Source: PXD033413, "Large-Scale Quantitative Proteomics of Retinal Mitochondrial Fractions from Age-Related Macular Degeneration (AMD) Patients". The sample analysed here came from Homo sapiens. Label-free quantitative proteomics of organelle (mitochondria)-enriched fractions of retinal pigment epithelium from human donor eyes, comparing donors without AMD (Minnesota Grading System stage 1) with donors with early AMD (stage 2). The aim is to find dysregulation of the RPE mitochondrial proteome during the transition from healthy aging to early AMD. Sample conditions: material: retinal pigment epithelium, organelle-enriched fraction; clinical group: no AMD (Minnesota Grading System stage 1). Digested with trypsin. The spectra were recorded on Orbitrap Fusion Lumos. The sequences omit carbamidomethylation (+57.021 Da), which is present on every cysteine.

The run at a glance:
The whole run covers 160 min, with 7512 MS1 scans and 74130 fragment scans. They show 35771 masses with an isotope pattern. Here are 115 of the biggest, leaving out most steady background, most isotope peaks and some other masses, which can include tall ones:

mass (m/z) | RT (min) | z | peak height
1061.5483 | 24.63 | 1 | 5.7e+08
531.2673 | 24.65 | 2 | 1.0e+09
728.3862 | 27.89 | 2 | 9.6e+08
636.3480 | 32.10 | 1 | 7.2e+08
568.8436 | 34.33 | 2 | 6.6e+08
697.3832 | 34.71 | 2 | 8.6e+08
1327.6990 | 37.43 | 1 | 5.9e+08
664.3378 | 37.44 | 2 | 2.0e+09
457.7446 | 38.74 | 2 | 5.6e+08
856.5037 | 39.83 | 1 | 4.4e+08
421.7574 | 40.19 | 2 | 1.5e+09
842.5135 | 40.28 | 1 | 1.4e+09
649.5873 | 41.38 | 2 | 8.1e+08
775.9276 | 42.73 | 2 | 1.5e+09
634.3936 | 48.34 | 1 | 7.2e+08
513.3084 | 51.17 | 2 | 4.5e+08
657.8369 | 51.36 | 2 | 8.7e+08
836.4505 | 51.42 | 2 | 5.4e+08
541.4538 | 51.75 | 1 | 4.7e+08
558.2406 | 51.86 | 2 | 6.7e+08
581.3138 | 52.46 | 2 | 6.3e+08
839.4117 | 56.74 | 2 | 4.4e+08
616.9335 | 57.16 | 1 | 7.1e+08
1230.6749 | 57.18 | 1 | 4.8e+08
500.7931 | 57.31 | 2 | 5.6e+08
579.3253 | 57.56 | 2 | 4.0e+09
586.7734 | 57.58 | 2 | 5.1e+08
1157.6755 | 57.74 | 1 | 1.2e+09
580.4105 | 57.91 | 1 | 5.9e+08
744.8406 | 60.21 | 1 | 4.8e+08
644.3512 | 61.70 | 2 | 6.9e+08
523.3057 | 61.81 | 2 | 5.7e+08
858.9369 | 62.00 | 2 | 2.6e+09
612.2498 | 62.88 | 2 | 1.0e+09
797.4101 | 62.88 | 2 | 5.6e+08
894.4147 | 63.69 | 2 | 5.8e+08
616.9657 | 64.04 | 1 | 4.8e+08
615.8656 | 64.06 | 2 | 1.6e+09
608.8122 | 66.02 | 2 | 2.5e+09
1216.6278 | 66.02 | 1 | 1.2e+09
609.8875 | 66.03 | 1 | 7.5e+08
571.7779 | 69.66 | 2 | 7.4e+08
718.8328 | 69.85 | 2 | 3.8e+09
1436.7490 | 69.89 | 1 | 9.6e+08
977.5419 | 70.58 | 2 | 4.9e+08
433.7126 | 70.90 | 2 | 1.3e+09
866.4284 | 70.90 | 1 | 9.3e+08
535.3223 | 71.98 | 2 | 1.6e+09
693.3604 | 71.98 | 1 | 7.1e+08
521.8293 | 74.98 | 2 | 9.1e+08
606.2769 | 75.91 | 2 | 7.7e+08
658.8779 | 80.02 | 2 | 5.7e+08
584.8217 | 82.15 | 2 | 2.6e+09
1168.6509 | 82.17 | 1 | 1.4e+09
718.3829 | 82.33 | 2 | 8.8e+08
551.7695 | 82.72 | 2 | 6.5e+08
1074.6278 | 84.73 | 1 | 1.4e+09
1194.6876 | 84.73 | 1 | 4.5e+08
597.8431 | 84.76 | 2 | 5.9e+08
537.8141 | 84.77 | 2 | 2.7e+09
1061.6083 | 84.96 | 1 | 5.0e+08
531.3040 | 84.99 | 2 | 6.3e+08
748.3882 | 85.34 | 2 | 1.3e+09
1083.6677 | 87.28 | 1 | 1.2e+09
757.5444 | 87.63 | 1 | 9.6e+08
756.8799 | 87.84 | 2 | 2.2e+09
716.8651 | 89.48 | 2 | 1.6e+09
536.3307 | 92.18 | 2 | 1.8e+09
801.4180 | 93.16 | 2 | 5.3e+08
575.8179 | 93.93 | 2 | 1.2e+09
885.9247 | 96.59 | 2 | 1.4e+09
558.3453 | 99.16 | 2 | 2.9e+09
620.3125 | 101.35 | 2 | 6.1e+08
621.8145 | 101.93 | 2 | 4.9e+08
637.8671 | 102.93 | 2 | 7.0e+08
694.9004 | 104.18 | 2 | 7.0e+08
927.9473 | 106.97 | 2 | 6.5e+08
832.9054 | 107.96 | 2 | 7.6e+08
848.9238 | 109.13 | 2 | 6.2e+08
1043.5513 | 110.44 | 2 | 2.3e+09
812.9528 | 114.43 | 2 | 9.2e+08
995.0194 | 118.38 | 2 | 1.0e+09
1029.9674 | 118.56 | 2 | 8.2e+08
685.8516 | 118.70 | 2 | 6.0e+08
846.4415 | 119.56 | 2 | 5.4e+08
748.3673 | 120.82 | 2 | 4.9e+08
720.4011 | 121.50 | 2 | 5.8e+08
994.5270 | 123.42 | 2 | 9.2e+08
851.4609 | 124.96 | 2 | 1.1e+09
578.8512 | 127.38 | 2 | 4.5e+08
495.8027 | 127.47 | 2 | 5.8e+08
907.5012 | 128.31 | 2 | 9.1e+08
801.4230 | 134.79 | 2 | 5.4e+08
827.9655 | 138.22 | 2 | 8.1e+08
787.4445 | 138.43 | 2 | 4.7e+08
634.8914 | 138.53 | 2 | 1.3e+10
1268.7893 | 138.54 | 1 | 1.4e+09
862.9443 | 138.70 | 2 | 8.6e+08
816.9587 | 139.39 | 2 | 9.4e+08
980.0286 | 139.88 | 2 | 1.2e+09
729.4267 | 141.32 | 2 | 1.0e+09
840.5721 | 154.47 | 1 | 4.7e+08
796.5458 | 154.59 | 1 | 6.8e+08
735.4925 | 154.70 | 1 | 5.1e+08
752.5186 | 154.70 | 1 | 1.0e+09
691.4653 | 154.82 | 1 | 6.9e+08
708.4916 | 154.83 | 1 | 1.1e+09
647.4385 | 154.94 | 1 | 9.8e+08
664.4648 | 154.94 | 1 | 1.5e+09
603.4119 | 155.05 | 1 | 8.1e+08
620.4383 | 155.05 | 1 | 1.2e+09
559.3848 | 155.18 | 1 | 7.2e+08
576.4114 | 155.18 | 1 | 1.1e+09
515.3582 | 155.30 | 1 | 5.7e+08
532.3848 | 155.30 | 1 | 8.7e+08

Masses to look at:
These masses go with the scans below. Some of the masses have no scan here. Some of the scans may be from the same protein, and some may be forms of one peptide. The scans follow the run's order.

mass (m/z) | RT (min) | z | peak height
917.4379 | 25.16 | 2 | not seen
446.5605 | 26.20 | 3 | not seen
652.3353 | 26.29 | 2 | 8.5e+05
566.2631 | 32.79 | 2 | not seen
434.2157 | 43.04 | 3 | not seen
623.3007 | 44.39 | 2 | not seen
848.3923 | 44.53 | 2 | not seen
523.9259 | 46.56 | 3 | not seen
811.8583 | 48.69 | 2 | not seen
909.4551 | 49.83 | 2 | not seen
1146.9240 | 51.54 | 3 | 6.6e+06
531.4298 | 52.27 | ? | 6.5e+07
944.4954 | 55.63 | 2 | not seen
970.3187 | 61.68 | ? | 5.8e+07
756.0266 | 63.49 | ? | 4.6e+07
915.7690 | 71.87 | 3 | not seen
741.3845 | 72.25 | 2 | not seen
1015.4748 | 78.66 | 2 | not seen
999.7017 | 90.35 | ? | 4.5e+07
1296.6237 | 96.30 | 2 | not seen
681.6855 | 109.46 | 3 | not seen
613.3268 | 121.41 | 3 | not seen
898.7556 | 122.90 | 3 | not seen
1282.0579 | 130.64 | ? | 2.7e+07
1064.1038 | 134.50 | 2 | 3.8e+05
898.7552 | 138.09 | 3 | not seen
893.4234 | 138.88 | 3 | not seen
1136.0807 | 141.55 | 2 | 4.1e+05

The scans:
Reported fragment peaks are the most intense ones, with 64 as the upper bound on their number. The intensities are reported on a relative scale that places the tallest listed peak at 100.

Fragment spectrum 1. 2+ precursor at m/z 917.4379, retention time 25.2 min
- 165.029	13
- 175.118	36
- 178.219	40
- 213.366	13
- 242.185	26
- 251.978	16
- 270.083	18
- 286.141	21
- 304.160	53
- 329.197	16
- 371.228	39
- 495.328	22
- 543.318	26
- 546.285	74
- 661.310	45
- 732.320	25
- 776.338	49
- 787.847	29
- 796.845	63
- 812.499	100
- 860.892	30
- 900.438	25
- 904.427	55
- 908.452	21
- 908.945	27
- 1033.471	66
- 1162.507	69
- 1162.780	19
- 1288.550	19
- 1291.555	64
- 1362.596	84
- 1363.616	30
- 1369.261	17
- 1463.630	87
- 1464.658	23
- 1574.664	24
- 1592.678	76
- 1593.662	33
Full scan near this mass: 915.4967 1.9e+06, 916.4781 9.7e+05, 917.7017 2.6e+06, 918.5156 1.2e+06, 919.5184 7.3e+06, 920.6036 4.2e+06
Peaks accounted for:
175.118 → y1
304.160 → y2
546.285 → y4
661.310 → y5
776.338 → y6
904.427 → y7
1033.471 → y8
1162.507 → y9
1291.555 → y10
1362.596 → y11
1463.630 → y12
732.320 → y12^2
1592.678 → y13
796.845 → y13^2
860.892 → y14^2
242.185 → b2
371.228 → b3
1574.664 → y13-H2O
787.847 → y13-H2O^2
Candidate: LKETAEEEKDDLEER (confidence 99%)
From: Golgin subfamily B member 1 (GOLGB1, Q14789)

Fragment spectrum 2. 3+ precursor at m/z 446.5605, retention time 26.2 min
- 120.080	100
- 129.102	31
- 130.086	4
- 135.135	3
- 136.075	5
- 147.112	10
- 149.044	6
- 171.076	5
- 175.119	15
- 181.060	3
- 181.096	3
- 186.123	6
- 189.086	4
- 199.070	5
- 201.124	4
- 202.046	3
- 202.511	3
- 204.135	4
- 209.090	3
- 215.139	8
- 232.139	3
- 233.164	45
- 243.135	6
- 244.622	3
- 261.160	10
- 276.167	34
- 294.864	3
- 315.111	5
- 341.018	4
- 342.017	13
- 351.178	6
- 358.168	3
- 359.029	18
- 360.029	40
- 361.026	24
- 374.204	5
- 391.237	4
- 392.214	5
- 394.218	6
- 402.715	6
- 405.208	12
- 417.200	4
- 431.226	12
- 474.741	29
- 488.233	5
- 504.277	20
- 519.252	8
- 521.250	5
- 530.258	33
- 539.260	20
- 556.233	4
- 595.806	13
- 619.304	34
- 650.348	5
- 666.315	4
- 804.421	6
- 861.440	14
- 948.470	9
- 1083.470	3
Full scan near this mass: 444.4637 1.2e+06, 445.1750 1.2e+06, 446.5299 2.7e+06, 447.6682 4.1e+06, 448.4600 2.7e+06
Peaks accounted for:
175.119 → y1
276.167 → y2
405.208 → y3
504.277 → y4
619.304 → y5
374.204 → y6^2
804.421 → y7
402.715 → y7^2
861.440 → y8
431.226 → y8^2
948.470 → y9
474.741 → y9^2
539.260 → y10^2
595.806 → y11^2
261.160 → b2
530.258 → y10-H2O^2
233.164 → a2
186.123 → int GK
215.139 → int LE-CO
243.135 → int LE
120.080 → immonium F
Candidate: FLESGGKDVETR (confidence 99%)
From: PTB domain-containing engulfment adapter protein 1 (GULP1, Q9UBP9)

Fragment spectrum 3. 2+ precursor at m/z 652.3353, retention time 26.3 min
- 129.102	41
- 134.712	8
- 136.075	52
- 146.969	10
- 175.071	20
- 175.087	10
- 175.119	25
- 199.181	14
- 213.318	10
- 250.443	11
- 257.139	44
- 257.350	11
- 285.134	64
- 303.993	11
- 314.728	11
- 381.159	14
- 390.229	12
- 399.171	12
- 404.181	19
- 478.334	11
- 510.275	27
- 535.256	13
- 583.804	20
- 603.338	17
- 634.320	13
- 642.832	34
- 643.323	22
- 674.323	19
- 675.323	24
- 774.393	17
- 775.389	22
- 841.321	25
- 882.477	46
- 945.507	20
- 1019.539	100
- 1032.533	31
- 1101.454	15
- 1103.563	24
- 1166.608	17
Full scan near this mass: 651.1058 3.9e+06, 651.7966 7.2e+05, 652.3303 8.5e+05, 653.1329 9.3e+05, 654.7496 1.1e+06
Peaks accounted for:
175.119 → y1
882.477 → y7
1019.539 → y8
510.275 → y8^2
1166.608 → y9
583.804 → y9^2
285.134 → b2
404.181 → b3-H2O
257.139 → a2
643.323 → precursor-H2O^2
Candidate: HFHNTLEHLR (confidence 90%)
From: Vacuolar protein sorting-associated protein 35 (VPS35, Q96QK1)

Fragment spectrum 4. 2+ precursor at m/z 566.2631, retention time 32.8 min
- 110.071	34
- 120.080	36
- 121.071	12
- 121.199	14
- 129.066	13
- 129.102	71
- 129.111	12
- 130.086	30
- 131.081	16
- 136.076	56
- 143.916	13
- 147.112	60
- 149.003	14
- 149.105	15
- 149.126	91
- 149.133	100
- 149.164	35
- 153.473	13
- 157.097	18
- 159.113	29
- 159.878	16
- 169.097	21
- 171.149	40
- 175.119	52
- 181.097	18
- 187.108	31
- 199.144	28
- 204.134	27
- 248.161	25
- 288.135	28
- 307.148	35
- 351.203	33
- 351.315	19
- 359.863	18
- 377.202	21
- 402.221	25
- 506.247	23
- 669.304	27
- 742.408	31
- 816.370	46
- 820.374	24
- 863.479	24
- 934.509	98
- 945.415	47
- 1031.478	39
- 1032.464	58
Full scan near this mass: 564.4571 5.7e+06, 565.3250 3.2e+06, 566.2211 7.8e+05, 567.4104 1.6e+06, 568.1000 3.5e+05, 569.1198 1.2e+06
Peaks accounted for:
147.112 → y1
248.161 → y2
377.202 → y3
506.247 → y4
669.304 → y5
816.370 → y6
945.415 → y7
1032.464 → y8
187.108 → b2
129.102 → y1-H2O
130.086 → y1-NH3
169.097 → b2-H2O
159.113 → a2
120.080 → immonium F
136.076 → immonium Y
Candidate: VSEFYEETK (confidence 99%)
From: Probable bifunctional dTTP/UTP pyrophosphatase/methyltransferase protein (ASMTL, O95671)

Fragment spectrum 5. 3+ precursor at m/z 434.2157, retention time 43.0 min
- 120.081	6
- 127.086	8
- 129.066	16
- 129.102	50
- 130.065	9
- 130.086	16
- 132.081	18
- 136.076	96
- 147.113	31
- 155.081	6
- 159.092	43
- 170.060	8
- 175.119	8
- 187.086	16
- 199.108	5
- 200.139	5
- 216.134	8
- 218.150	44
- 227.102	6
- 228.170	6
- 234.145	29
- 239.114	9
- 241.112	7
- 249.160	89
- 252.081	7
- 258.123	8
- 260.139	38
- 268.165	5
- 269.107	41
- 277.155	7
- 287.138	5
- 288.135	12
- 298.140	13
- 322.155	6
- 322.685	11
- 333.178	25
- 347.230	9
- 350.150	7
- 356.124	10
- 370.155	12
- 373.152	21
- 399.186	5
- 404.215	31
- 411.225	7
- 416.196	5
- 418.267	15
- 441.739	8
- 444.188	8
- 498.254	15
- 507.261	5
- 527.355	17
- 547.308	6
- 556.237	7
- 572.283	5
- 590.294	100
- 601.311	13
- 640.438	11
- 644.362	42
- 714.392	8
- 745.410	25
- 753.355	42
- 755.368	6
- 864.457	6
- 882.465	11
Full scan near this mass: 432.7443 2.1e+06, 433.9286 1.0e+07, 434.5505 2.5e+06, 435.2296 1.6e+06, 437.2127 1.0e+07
Peaks accounted for:
147.113 → y1
234.145 → y2
347.230 → y3
418.267 → y4
547.308 → y5
644.362 → y6
322.685 → y6^2
745.410 → y7
882.465 → y8
441.739 → y8^2
507.261 → y9^2
288.135 → b2
556.237 → b4
129.102 → y1-H2O
130.086 → y1-NH3
216.134 → y2-H2O
864.457 → y8-H2O
498.254 → y9-H2O^2
260.139 → a2
298.140 → int PEA
370.155 → int MHT
399.186 → int TPEA
411.225 → int PEAL
159.092 → immonium W
Candidate: TWMHTPEALSK (confidence 99%)
From: PTB domain-containing engulfment adapter protein 1 (GULP1, Q9UBP9)
Further peaks fit a co-eluting peptide: LYWADAK, charge 2, m/z 433.72; its peaks: y2 218.150, b2 277.155, y3 333.178, y4 404.215, y5 590.294, y6 753.355

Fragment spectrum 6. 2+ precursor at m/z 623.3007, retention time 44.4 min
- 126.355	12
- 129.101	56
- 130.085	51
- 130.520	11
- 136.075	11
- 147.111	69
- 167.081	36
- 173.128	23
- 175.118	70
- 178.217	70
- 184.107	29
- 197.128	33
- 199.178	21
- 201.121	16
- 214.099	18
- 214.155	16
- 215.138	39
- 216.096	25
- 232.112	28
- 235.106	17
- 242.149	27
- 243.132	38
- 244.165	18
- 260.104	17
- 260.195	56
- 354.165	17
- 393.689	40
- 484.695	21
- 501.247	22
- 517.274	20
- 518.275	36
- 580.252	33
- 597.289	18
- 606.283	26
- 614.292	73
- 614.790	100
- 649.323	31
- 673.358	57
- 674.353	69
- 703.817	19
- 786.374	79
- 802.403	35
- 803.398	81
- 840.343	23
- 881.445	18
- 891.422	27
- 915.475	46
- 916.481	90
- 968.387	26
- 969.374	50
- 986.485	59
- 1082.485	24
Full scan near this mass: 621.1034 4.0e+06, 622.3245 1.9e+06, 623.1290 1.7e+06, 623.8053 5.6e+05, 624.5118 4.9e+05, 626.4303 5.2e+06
Peaks accounted for:
147.111 → y1
260.195 → y2
518.275 → y4
649.323 → y5
786.374 → y6
393.689 → y6^2
986.485 → y8
260.104 → b2
597.289 → b5
129.101 → y1-H2O
130.085 → y1-NH3
501.247 → y4-NH3
881.445 → y7-H2O
580.252 → b5-NH3
840.343 → b7-NH3
968.387 → b8-H2O
969.374 → b8-NH3
484.695 → b8-H2O^2
232.112 → a2
614.292 → precursor-H2O^2
614.790 → precursor-NH3^2
173.128 → int SI-CO
201.121 → int SI
215.138 → int EL-CO
243.132 → int EL
Candidate: QMSIHMEELK (confidence 99%)
From: Golgin subfamily B member 1 (GOLGB1, Q14789)

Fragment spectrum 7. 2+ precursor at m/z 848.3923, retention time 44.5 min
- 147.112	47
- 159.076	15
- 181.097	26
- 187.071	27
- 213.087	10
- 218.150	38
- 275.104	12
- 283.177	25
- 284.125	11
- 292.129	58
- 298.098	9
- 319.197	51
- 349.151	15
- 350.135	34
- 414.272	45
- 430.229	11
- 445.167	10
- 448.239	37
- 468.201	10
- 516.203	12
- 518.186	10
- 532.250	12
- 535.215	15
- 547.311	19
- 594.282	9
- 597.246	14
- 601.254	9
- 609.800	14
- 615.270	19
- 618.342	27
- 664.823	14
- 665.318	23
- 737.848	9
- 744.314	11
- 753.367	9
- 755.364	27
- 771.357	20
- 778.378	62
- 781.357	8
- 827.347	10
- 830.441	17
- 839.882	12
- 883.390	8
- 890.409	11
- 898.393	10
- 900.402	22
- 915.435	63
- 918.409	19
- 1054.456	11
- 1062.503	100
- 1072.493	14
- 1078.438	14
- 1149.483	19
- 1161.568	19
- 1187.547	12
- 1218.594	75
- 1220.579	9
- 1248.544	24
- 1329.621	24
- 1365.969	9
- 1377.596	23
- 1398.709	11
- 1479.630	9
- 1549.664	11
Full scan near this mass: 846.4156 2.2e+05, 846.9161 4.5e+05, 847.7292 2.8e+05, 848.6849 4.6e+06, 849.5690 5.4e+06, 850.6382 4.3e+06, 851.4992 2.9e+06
Peaks accounted for:
147.112 → y1
218.150 → y2
319.197 → y3
448.239 → y4
547.311 → y5
618.342 → y6
778.378 → y7
915.435 → y8
1062.503 → y9
1161.568 → y10
1218.594 → y11
609.800 → y11^2
755.364 → y13^2
187.071 → b2
350.135 → b3
535.215 → b5
781.357 → b7
918.409 → b8
1078.438 → b9
1149.483 → b10
1248.544 → b11
1377.596 → b12
1549.664 → b14
430.229 → y4-H2O
1329.621 → y12-NH3
664.823 → y12-H2O^2
665.318 → y12-NH3^2
518.186 → b5-NH3
900.402 → b8-H2O
159.076 → a2
890.409 → a8
839.882 → precursor-NH3^2
292.129 → int YQ
298.098 → int HC
349.151 → int YQG
445.167 → int FHC
468.201 → int HCAV
516.203 → int FHCA
Candidate: GEYQGVFHCAVETAK (confidence 99%)
From: Mitochondrial dicarboxylate carrier (SLC25A10, Q9UBX3)

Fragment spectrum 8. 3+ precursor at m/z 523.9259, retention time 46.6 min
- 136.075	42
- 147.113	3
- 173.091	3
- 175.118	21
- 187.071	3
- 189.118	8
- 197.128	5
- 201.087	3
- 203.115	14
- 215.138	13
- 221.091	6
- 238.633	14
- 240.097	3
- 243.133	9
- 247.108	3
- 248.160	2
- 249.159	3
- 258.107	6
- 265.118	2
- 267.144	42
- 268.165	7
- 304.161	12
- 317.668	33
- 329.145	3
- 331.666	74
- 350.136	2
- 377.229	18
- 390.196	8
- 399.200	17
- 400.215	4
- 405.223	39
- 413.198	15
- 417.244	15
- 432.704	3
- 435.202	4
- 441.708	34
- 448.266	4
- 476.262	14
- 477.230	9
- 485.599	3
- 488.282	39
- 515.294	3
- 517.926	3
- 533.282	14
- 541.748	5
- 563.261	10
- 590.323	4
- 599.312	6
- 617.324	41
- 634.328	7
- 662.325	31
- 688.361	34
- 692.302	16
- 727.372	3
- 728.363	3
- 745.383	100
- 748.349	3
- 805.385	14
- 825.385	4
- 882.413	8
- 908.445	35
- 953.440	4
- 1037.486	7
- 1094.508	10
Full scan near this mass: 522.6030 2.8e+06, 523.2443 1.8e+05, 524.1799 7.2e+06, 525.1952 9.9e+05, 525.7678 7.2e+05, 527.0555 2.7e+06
Peaks accounted for:
147.113 → y1
377.229 → y3
189.118 → y3^2
634.328 → y5
317.668 → y5^2
399.200 → y6^2
390.196 → y6-H2O^2
517.926 → precursor-H2O^3
136.075 → immonium Y
Candidate: M(ox)EAVVNLYQEVMK (confidence 65%)
From: Very long chain fatty acid elongase 1 (ELOVL1, Q9BW60), if the peptide is right

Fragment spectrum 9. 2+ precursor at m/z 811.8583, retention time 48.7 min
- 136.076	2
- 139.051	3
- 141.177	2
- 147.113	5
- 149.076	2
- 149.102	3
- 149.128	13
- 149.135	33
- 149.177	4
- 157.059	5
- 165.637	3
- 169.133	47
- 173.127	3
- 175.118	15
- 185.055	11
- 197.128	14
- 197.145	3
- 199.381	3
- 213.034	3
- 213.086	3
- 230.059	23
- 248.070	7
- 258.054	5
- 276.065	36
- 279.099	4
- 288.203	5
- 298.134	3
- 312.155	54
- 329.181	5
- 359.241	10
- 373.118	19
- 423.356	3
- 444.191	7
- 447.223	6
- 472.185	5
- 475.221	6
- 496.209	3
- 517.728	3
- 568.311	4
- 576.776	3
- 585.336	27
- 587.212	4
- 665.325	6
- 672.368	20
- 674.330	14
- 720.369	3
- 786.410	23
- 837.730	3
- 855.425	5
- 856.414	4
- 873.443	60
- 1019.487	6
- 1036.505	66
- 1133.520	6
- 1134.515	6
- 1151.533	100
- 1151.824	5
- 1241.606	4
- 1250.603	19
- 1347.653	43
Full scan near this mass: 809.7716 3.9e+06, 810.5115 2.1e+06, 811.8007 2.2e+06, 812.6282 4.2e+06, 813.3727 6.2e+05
Peaks accounted for:
175.118 → y1
288.203 → y2
359.241 → y3
585.336 → y5
672.368 → y6
786.410 → y7
873.443 → y8
1036.505 → y9
1151.533 → y10
1250.603 → y11
1347.653 → y12
674.330 → y12^2
276.065 → b2
373.118 → b3
472.185 → b4
587.212 → b5
568.311 → y5-NH3
855.425 → y8-H2O
856.414 → y8-NH3
1019.487 → y9-NH3
1133.520 → y10-H2O
1134.515 → y10-NH3
665.325 → y12-H2O^2
258.054 → b2-H2O
248.070 → a2
444.191 → a4
169.133 → int PV-CO
197.128 → int PV
213.086 → int DP
279.099 → int DY
312.155 → int DPV
475.221 → int PVDY
136.076 → immonium Y
Candidate: CDPVDYSNSPEALR (confidence 99%)
From: Very long chain fatty acid elongase 1 (ELOVL1, Q9BW60)

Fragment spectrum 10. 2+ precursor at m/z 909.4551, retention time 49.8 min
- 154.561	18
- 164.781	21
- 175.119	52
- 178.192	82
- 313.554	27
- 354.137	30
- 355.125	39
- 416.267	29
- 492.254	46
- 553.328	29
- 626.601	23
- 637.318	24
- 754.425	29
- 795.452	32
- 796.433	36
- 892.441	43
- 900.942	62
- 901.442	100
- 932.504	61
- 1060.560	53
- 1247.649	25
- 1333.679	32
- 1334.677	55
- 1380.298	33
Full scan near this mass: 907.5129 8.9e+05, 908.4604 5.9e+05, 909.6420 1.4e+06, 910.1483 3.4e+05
Peaks accounted for:
175.119 → y1
416.267 → y3
553.328 → y4
795.452 → y6
932.504 → y7
1060.560 → y8
1333.679 → y10
354.137 → b3-H2O
355.125 → b3-NH3
900.942 → precursor-NH3^2
901.442 → precursor-NH3^2 M+1
Candidate: QENLSWQHELHQLR (confidence 99%)
From: Golgin subfamily B member 1 (GOLGB1, Q14789)

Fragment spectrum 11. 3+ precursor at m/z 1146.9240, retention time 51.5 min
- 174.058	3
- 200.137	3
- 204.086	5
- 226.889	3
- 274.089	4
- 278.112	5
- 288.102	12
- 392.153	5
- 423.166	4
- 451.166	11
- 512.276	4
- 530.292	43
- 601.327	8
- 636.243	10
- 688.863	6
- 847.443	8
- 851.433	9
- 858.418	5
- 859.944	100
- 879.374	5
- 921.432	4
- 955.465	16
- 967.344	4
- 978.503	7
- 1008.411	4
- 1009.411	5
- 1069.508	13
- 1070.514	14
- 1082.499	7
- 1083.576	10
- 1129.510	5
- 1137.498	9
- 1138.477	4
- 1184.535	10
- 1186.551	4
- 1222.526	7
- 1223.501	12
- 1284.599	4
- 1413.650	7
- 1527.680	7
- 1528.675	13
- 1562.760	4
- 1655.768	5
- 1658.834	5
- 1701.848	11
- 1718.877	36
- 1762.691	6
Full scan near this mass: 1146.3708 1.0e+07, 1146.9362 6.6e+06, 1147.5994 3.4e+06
Peaks accounted for: no ion series assigned
Candidate: no reliable match

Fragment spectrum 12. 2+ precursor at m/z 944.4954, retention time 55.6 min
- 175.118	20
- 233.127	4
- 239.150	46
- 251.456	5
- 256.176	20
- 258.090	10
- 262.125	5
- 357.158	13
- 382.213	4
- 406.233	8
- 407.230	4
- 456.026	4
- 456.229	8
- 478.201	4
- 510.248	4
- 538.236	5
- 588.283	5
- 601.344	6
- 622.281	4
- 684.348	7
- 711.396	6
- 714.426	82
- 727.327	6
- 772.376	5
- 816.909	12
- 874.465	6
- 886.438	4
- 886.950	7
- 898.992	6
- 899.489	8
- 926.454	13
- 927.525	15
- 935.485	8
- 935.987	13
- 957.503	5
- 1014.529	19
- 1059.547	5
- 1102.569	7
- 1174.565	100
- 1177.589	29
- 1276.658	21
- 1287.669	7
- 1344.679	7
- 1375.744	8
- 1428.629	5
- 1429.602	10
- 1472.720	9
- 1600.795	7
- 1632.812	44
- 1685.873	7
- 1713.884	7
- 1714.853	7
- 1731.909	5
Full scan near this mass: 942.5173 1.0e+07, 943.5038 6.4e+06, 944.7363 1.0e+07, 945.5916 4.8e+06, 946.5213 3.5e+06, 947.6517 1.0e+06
Peaks accounted for:
175.118 → y1
601.344 → y5
714.426 → y6
957.503 → y9
1014.529 → y10
1177.589 → y11
1276.658 → y12
1375.744 → y13
1632.812 → y15
816.909 → y15^2
256.176 → b2
711.396 → b6
874.465 → b7
1059.547 → b10
1174.565 → b11
1287.669 → b12
1344.679 → b13
1472.720 → b14
1600.795 → b15
1713.884 → b16
886.438 → y16-NH3^2
239.150 → b2-NH3
1685.873 → a16
935.485 → precursor-H2O^2
935.987 → precursor-NH3^2
258.090 → int PC
357.158 → int PCV
456.229 → int PCVV
Candidate: VRPCVVYGGADIGQQIR (confidence 99%)
From: ATP-dependent RNA helicase DDX3X (DDX3X, O00571) (or a close relative)

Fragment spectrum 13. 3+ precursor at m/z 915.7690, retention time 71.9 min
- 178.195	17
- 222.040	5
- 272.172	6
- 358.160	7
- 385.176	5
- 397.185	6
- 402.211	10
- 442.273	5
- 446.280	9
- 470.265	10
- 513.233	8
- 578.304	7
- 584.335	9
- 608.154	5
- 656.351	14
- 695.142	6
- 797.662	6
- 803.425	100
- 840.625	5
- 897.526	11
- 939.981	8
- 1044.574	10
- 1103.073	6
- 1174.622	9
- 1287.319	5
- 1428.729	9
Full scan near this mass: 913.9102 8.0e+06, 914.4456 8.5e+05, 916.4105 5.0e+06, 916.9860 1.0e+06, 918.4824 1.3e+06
Peaks accounted for:
578.304 → y4
803.425 → y6
402.211 → y6^2
1044.574 → y8
1428.729 → y12
358.160 → b3
513.233 → int PTGEQ
Candidate: EVEEELATSGGQSPTGEQIPQFQQR (confidence 60%)
From: Microtubule-actin cross-linking factor 1, isoforms 1/2/3/4/5 (MACF1, Q9UPN3), if the peptide is right

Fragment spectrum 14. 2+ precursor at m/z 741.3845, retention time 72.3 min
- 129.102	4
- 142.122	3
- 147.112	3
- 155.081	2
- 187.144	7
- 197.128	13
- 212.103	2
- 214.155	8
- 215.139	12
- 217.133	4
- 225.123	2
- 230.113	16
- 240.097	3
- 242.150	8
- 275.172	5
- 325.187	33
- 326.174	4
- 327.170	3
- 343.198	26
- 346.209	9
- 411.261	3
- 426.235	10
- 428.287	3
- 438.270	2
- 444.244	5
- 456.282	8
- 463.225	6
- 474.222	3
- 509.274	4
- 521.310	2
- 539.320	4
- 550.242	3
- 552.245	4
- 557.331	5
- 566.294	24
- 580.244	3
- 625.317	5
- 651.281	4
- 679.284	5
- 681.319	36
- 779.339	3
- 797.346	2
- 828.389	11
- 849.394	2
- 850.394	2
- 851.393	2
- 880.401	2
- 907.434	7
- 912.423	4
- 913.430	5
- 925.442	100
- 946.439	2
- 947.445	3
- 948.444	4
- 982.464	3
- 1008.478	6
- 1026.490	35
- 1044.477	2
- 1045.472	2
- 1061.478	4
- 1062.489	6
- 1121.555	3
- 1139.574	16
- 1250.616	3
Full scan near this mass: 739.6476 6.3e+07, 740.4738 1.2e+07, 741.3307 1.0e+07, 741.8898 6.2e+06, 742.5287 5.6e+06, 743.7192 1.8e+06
Peaks accounted for: no ion series assigned
Candidate: none found

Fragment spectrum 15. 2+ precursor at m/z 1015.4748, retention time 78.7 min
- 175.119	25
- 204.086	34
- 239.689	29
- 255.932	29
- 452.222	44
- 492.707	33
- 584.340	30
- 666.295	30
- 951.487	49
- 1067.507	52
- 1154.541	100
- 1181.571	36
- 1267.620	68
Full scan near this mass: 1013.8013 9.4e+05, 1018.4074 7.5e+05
Peaks accounted for:
175.119 → y1
1067.507 → y9
1154.541 → y10
1267.620 → y11
Candidate: GEEATFQISGLQTNTDYR (confidence 60%)
From: Fibronectin type III domain-containing protein 3B (FNDC3B, Q53EP0), if the peptide is right

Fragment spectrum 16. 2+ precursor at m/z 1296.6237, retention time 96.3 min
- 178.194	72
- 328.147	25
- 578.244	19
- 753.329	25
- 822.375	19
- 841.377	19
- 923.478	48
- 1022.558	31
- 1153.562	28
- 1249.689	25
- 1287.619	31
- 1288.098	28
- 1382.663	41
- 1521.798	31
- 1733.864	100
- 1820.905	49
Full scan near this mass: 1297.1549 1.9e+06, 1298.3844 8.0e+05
Peaks accounted for:
923.478 → y7
1022.558 → y8
1249.689 → y10
1521.798 → y13
1733.864 → y15
1820.905 → y16
1153.562 → y21^2
841.377 → b9-H2O
1287.619 → precursor-H2O^2
1288.098 → precursor-NH3^2
Candidate: QASPETSASPDGSQNLVYETELLR (confidence 90%)
From: Golgin subfamily B member 1 (GOLGB1, Q14789)

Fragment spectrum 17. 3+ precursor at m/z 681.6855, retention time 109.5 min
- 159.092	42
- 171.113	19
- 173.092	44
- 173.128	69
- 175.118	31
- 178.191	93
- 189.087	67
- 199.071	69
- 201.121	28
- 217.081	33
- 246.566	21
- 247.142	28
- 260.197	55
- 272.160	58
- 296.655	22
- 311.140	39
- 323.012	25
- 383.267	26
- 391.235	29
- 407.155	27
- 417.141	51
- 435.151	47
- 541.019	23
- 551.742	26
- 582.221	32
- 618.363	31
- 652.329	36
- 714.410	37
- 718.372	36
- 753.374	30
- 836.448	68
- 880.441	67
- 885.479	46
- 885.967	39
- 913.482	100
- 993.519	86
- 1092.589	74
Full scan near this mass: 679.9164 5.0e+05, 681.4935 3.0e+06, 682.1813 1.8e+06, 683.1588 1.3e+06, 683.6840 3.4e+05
Peaks accounted for:
260.197 → y2
391.235 → y3
618.363 → y5
714.410 → y12^2
836.448 → y14^2
913.482 → y16^2
217.081 → b2
199.071 → b2-H2O
189.087 → a2
Candidate: DTGPDELRPMLAQNLMLK selected as M+1 (confidence 90%)
From: WD repeat-containing protein 19 (WDR19, Q8NEZ3)

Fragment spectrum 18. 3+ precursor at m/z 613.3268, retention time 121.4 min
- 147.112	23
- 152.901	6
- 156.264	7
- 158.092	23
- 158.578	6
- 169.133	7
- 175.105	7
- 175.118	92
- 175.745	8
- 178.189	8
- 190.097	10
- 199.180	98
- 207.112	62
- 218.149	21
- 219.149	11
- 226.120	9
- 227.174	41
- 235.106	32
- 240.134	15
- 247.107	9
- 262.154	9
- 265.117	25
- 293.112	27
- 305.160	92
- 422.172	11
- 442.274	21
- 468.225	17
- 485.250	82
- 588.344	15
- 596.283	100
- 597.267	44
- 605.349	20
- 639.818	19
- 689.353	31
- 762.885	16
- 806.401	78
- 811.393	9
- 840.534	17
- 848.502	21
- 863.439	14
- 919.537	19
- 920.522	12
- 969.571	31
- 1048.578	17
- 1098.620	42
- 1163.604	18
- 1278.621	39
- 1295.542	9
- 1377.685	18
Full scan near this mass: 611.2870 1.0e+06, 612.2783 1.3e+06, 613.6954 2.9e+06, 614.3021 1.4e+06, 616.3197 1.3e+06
Peaks accounted for:
147.112 → y1
218.149 → y2
588.344 → y5
848.502 → y7
919.537 → y8
1048.578 → y9
1163.604 → y10
1278.621 → y11
639.818 → y11^2
1377.685 → y12
689.353 → y12^2
762.885 → y13^2
806.401 → y14^2
227.174 → b2
199.180 → a2
Candidate: LLSFVDDEAFIRDVAK (confidence 99%)
From: Glycogen phosphorylase, muscle form (PYGM, P11217)

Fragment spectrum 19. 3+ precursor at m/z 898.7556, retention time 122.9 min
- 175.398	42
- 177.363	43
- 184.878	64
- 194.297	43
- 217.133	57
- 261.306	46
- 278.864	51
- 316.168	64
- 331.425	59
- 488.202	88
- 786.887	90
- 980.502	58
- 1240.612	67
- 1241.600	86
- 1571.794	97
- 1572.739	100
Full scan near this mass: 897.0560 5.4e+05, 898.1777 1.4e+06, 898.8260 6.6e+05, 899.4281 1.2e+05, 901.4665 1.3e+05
Peaks accounted for:
1240.612 → y11
1571.794 → y14
488.202 → b5
Candidate: SPSTDIFDM(ox)IPFSPISHQSSMPTR (confidence 60%)
From: PTB domain-containing engulfment adapter protein 1 (GULP1, Q9UBP9), if the peptide is right

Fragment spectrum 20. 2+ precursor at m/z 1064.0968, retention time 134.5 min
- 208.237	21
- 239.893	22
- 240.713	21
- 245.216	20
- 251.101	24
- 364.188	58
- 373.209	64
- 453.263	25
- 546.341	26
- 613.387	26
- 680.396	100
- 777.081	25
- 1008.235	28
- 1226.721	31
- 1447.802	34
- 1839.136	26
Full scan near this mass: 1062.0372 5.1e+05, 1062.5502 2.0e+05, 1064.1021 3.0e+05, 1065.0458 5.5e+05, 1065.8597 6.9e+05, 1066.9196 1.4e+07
Peaks accounted for:
373.209 → y3
680.396 → y6
251.101 → b2
364.188 → b3
1447.802 → b12
546.341 → int PHIVV
Candidate: SYLLVYYPHIVVPPLPEK (confidence 60%)
From: Sorting nexin-4 (SNX4, O95219), if the peptide is right

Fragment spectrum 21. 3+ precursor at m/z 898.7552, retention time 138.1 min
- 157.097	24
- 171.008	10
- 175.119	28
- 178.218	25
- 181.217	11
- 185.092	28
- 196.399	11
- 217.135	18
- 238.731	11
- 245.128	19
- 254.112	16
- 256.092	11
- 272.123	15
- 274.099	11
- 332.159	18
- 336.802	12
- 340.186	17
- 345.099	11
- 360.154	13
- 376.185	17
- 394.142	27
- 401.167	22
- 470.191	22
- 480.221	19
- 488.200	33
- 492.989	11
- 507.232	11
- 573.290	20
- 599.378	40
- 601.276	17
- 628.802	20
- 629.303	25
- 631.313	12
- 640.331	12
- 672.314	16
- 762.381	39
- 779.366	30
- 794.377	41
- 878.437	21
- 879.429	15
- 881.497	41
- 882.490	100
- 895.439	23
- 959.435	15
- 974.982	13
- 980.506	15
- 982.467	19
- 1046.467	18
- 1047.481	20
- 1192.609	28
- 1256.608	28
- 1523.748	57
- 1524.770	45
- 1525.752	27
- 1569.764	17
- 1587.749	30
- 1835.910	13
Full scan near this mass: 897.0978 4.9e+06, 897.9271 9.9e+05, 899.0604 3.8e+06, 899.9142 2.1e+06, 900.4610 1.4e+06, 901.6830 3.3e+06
Peaks accounted for:
175.119 → y1
959.435 → y8
480.221 → y8^2
1046.467 → y9
1256.608 → y11
628.802 → y11^2
672.314 → y12^2
1587.749 → y14
794.377 → y14^2
1047.481 → y18^2
185.092 → b2
272.123 → b3
488.200 → b5
601.276 → b6
895.439 → y8-CH4SO
982.467 → y9-CH4SO
1192.609 → y11-CH4SO
1523.748 → y14-CH4SO
1569.764 → y14-H2O
762.381 → y14-CH4SO^2
254.112 → b3-H2O
470.191 → b5-H2O
157.097 → a2
332.159 → int PFS
376.185 → int DIF
394.142 → int FDM
401.167 → int PSTD
629.303 → y11^2 M+1
Candidate: SPSTDIFDMIPFSPISHQSSM(ox)PTR (confidence 90%)
From: PTB domain-containing engulfment adapter protein 1 (GULP1, Q9UBP9)

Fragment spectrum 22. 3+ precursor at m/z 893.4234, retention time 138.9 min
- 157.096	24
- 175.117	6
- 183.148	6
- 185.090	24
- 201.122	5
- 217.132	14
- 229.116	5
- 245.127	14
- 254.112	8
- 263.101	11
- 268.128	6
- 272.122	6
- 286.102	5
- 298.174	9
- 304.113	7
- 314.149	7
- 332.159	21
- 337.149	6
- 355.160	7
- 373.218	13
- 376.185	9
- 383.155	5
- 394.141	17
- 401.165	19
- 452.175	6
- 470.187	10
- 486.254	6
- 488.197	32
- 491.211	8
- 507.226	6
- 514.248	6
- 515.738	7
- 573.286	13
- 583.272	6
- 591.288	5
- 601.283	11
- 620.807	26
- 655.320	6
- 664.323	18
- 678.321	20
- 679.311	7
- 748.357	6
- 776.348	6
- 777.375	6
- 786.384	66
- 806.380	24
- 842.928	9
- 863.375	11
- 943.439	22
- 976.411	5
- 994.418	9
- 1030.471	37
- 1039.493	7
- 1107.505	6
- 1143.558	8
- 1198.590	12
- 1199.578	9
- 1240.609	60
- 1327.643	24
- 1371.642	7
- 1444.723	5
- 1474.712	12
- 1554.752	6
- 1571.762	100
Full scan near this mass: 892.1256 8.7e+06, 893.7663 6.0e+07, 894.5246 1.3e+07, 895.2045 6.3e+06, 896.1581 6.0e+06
Relative to scan 21, the neutral mass is about 16.00 Da lighter. Shared peaks include scan 21's b2, b3, b5, b6 and y1. Moved by the same mass, divided by the ion's charge: scan 21's y8 to 943.439, y9 to 1030.471, y11 to 1240.609, y11^2 to 620.807, y12^2 to 664.323.
Peaks accounted for:
175.117 → y1
373.218 → y3
591.288 → y5
678.321 → y6
806.380 → y7
943.439 → y8
1030.471 → y9
515.738 → y9^2
1143.558 → y10
1240.609 → y11
620.807 → y11^2
1327.643 → y12
664.323 → y12^2
1474.712 → y13
1571.762 → y14
786.384 → y14^2
842.928 → y15^2
1039.493 → y18^2
185.090 → b2
272.122 → b3
488.197 → b5
601.283 → b6
748.357 → b7
863.375 → b8
994.418 → b9
1107.505 → b10
486.254 → y4-H2O
573.286 → y5-H2O
507.226 → y9-NH3^2
655.320 → y12-H2O^2
777.375 → y14-H2O^2
254.112 → b3-H2O
355.160 → b4-H2O
470.187 → b5-H2O
583.272 → b6-H2O
976.411 → b9-H2O
157.096 → a2
201.122 → int IS
217.132 → int PF-CO
229.116 → int DI
245.127 → int PF
263.101 → int FD
286.102 → int STD-H2O
298.174 → int SPI
304.113 → int STD
314.149 → int PFS-H2O
332.159 → int PFS
376.185 → int DIF
394.141 → int FDM
401.165 → int PSTD
491.211 → int DIFD
514.248 → int PSTDI
Candidate: SPSTDIFDMIPFSPISHQSSMPTR (confidence 99%)
From: PTB domain-containing engulfment adapter protein 1 (GULP1, Q9UBP9)

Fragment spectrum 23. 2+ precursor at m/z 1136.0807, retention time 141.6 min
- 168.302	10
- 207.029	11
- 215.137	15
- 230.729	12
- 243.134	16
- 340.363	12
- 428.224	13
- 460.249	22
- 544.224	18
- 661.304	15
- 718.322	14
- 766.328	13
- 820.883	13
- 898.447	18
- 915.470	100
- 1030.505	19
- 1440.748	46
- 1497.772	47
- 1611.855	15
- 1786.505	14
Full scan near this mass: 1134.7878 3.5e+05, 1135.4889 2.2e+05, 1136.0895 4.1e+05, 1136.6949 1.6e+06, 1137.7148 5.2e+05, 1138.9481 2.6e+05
Peaks accounted for:
460.249 → y4
915.470 → y8
1030.505 → y9
1440.748 → y13
1497.772 → y14
243.134 → b2
661.304 → b6
898.447 → y8-NH3
544.224 → b5-H2O
215.137 → a2
Candidate: ELMMGVLGPLSIDPNMLNAQK (confidence 90%)
From: Microtubule-actin cross-linking factor 1, isoforms 1/2/3/4/5 (MACF1, Q9UPN3)

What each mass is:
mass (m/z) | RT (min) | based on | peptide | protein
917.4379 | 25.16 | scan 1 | LKETAEEEKDDLEER | GOLGB1
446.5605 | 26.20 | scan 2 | FLESGGKDVETR | GULP1
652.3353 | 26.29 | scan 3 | HFHNTLEHLR | VPS35
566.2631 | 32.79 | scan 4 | VSEFYEETK | ASMTL
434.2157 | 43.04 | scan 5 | TWMHTPEALSK | GULP1
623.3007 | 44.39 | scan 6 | QMSIHMEELK | GOLGB1
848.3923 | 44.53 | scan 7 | GEYQGVFHCAVETAK | SLC25A10
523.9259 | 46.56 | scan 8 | M(ox)EAVVNLYQEVMK (uncertain) | ELOVL1, if the peptide is right
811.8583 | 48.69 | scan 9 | CDPVDYSNSPEALR | ELOVL1
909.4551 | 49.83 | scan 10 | QENLSWQHELHQLR | GOLGB1
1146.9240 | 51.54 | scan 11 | no label | -
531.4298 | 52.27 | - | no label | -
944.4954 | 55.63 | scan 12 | VRPCVVYGGADIGQQIR | DDX3X (or a close relative)
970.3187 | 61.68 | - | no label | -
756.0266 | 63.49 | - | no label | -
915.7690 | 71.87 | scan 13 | EVEEELATSGGQSPTGEQIPQFQQR (uncertain) | MACF1, if the peptide is right
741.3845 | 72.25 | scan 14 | no label | -
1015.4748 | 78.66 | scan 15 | GEEATFQISGLQTNTDYR (uncertain) | FNDC3B, if the peptide is right
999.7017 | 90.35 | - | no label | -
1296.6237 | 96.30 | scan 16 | QASPETSASPDGSQNLVYETELLR | GOLGB1
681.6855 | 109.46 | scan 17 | DTGPDELRPMLAQNLMLK selected as M+1 | WDR19
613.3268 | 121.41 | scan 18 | LLSFVDDEAFIRDVAK | PYGM
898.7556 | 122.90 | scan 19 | SPSTDIFDM(ox)IPFSPISHQSSMPTR (uncertain) | GULP1, if the peptide is right
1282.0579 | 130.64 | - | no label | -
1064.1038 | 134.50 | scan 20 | SYLLVYYPHIVVPPLPEK (uncertain) | SNX4, if the peptide is right
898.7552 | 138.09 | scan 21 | SPSTDIFDMIPFSPISHQSSM(ox)PTR | GULP1
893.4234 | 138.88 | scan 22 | SPSTDIFDMIPFSPISHQSSMPTR | GULP1
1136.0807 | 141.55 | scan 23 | ELMMGVLGPLSIDPNMLNAQK | MACF1

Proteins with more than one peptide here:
- Scans 1, 6, 10 and 16: 4 peptides of Golgin subfamily B member 1 (GOLGB1, Q14789). These scans cover residues 1911-1925, 2242-2251, 2940-2953 and 3008-3031 of its 3259 residues.
- Scans 2, 5, 21 and 22: 3 peptides of PTB domain-containing engulfment adapter protein 1 (GULP1, Q9UBP9). These scans cover residues 12-22, 152-163 and 211-234 of its 304 residues. Scan 19 may belong here too.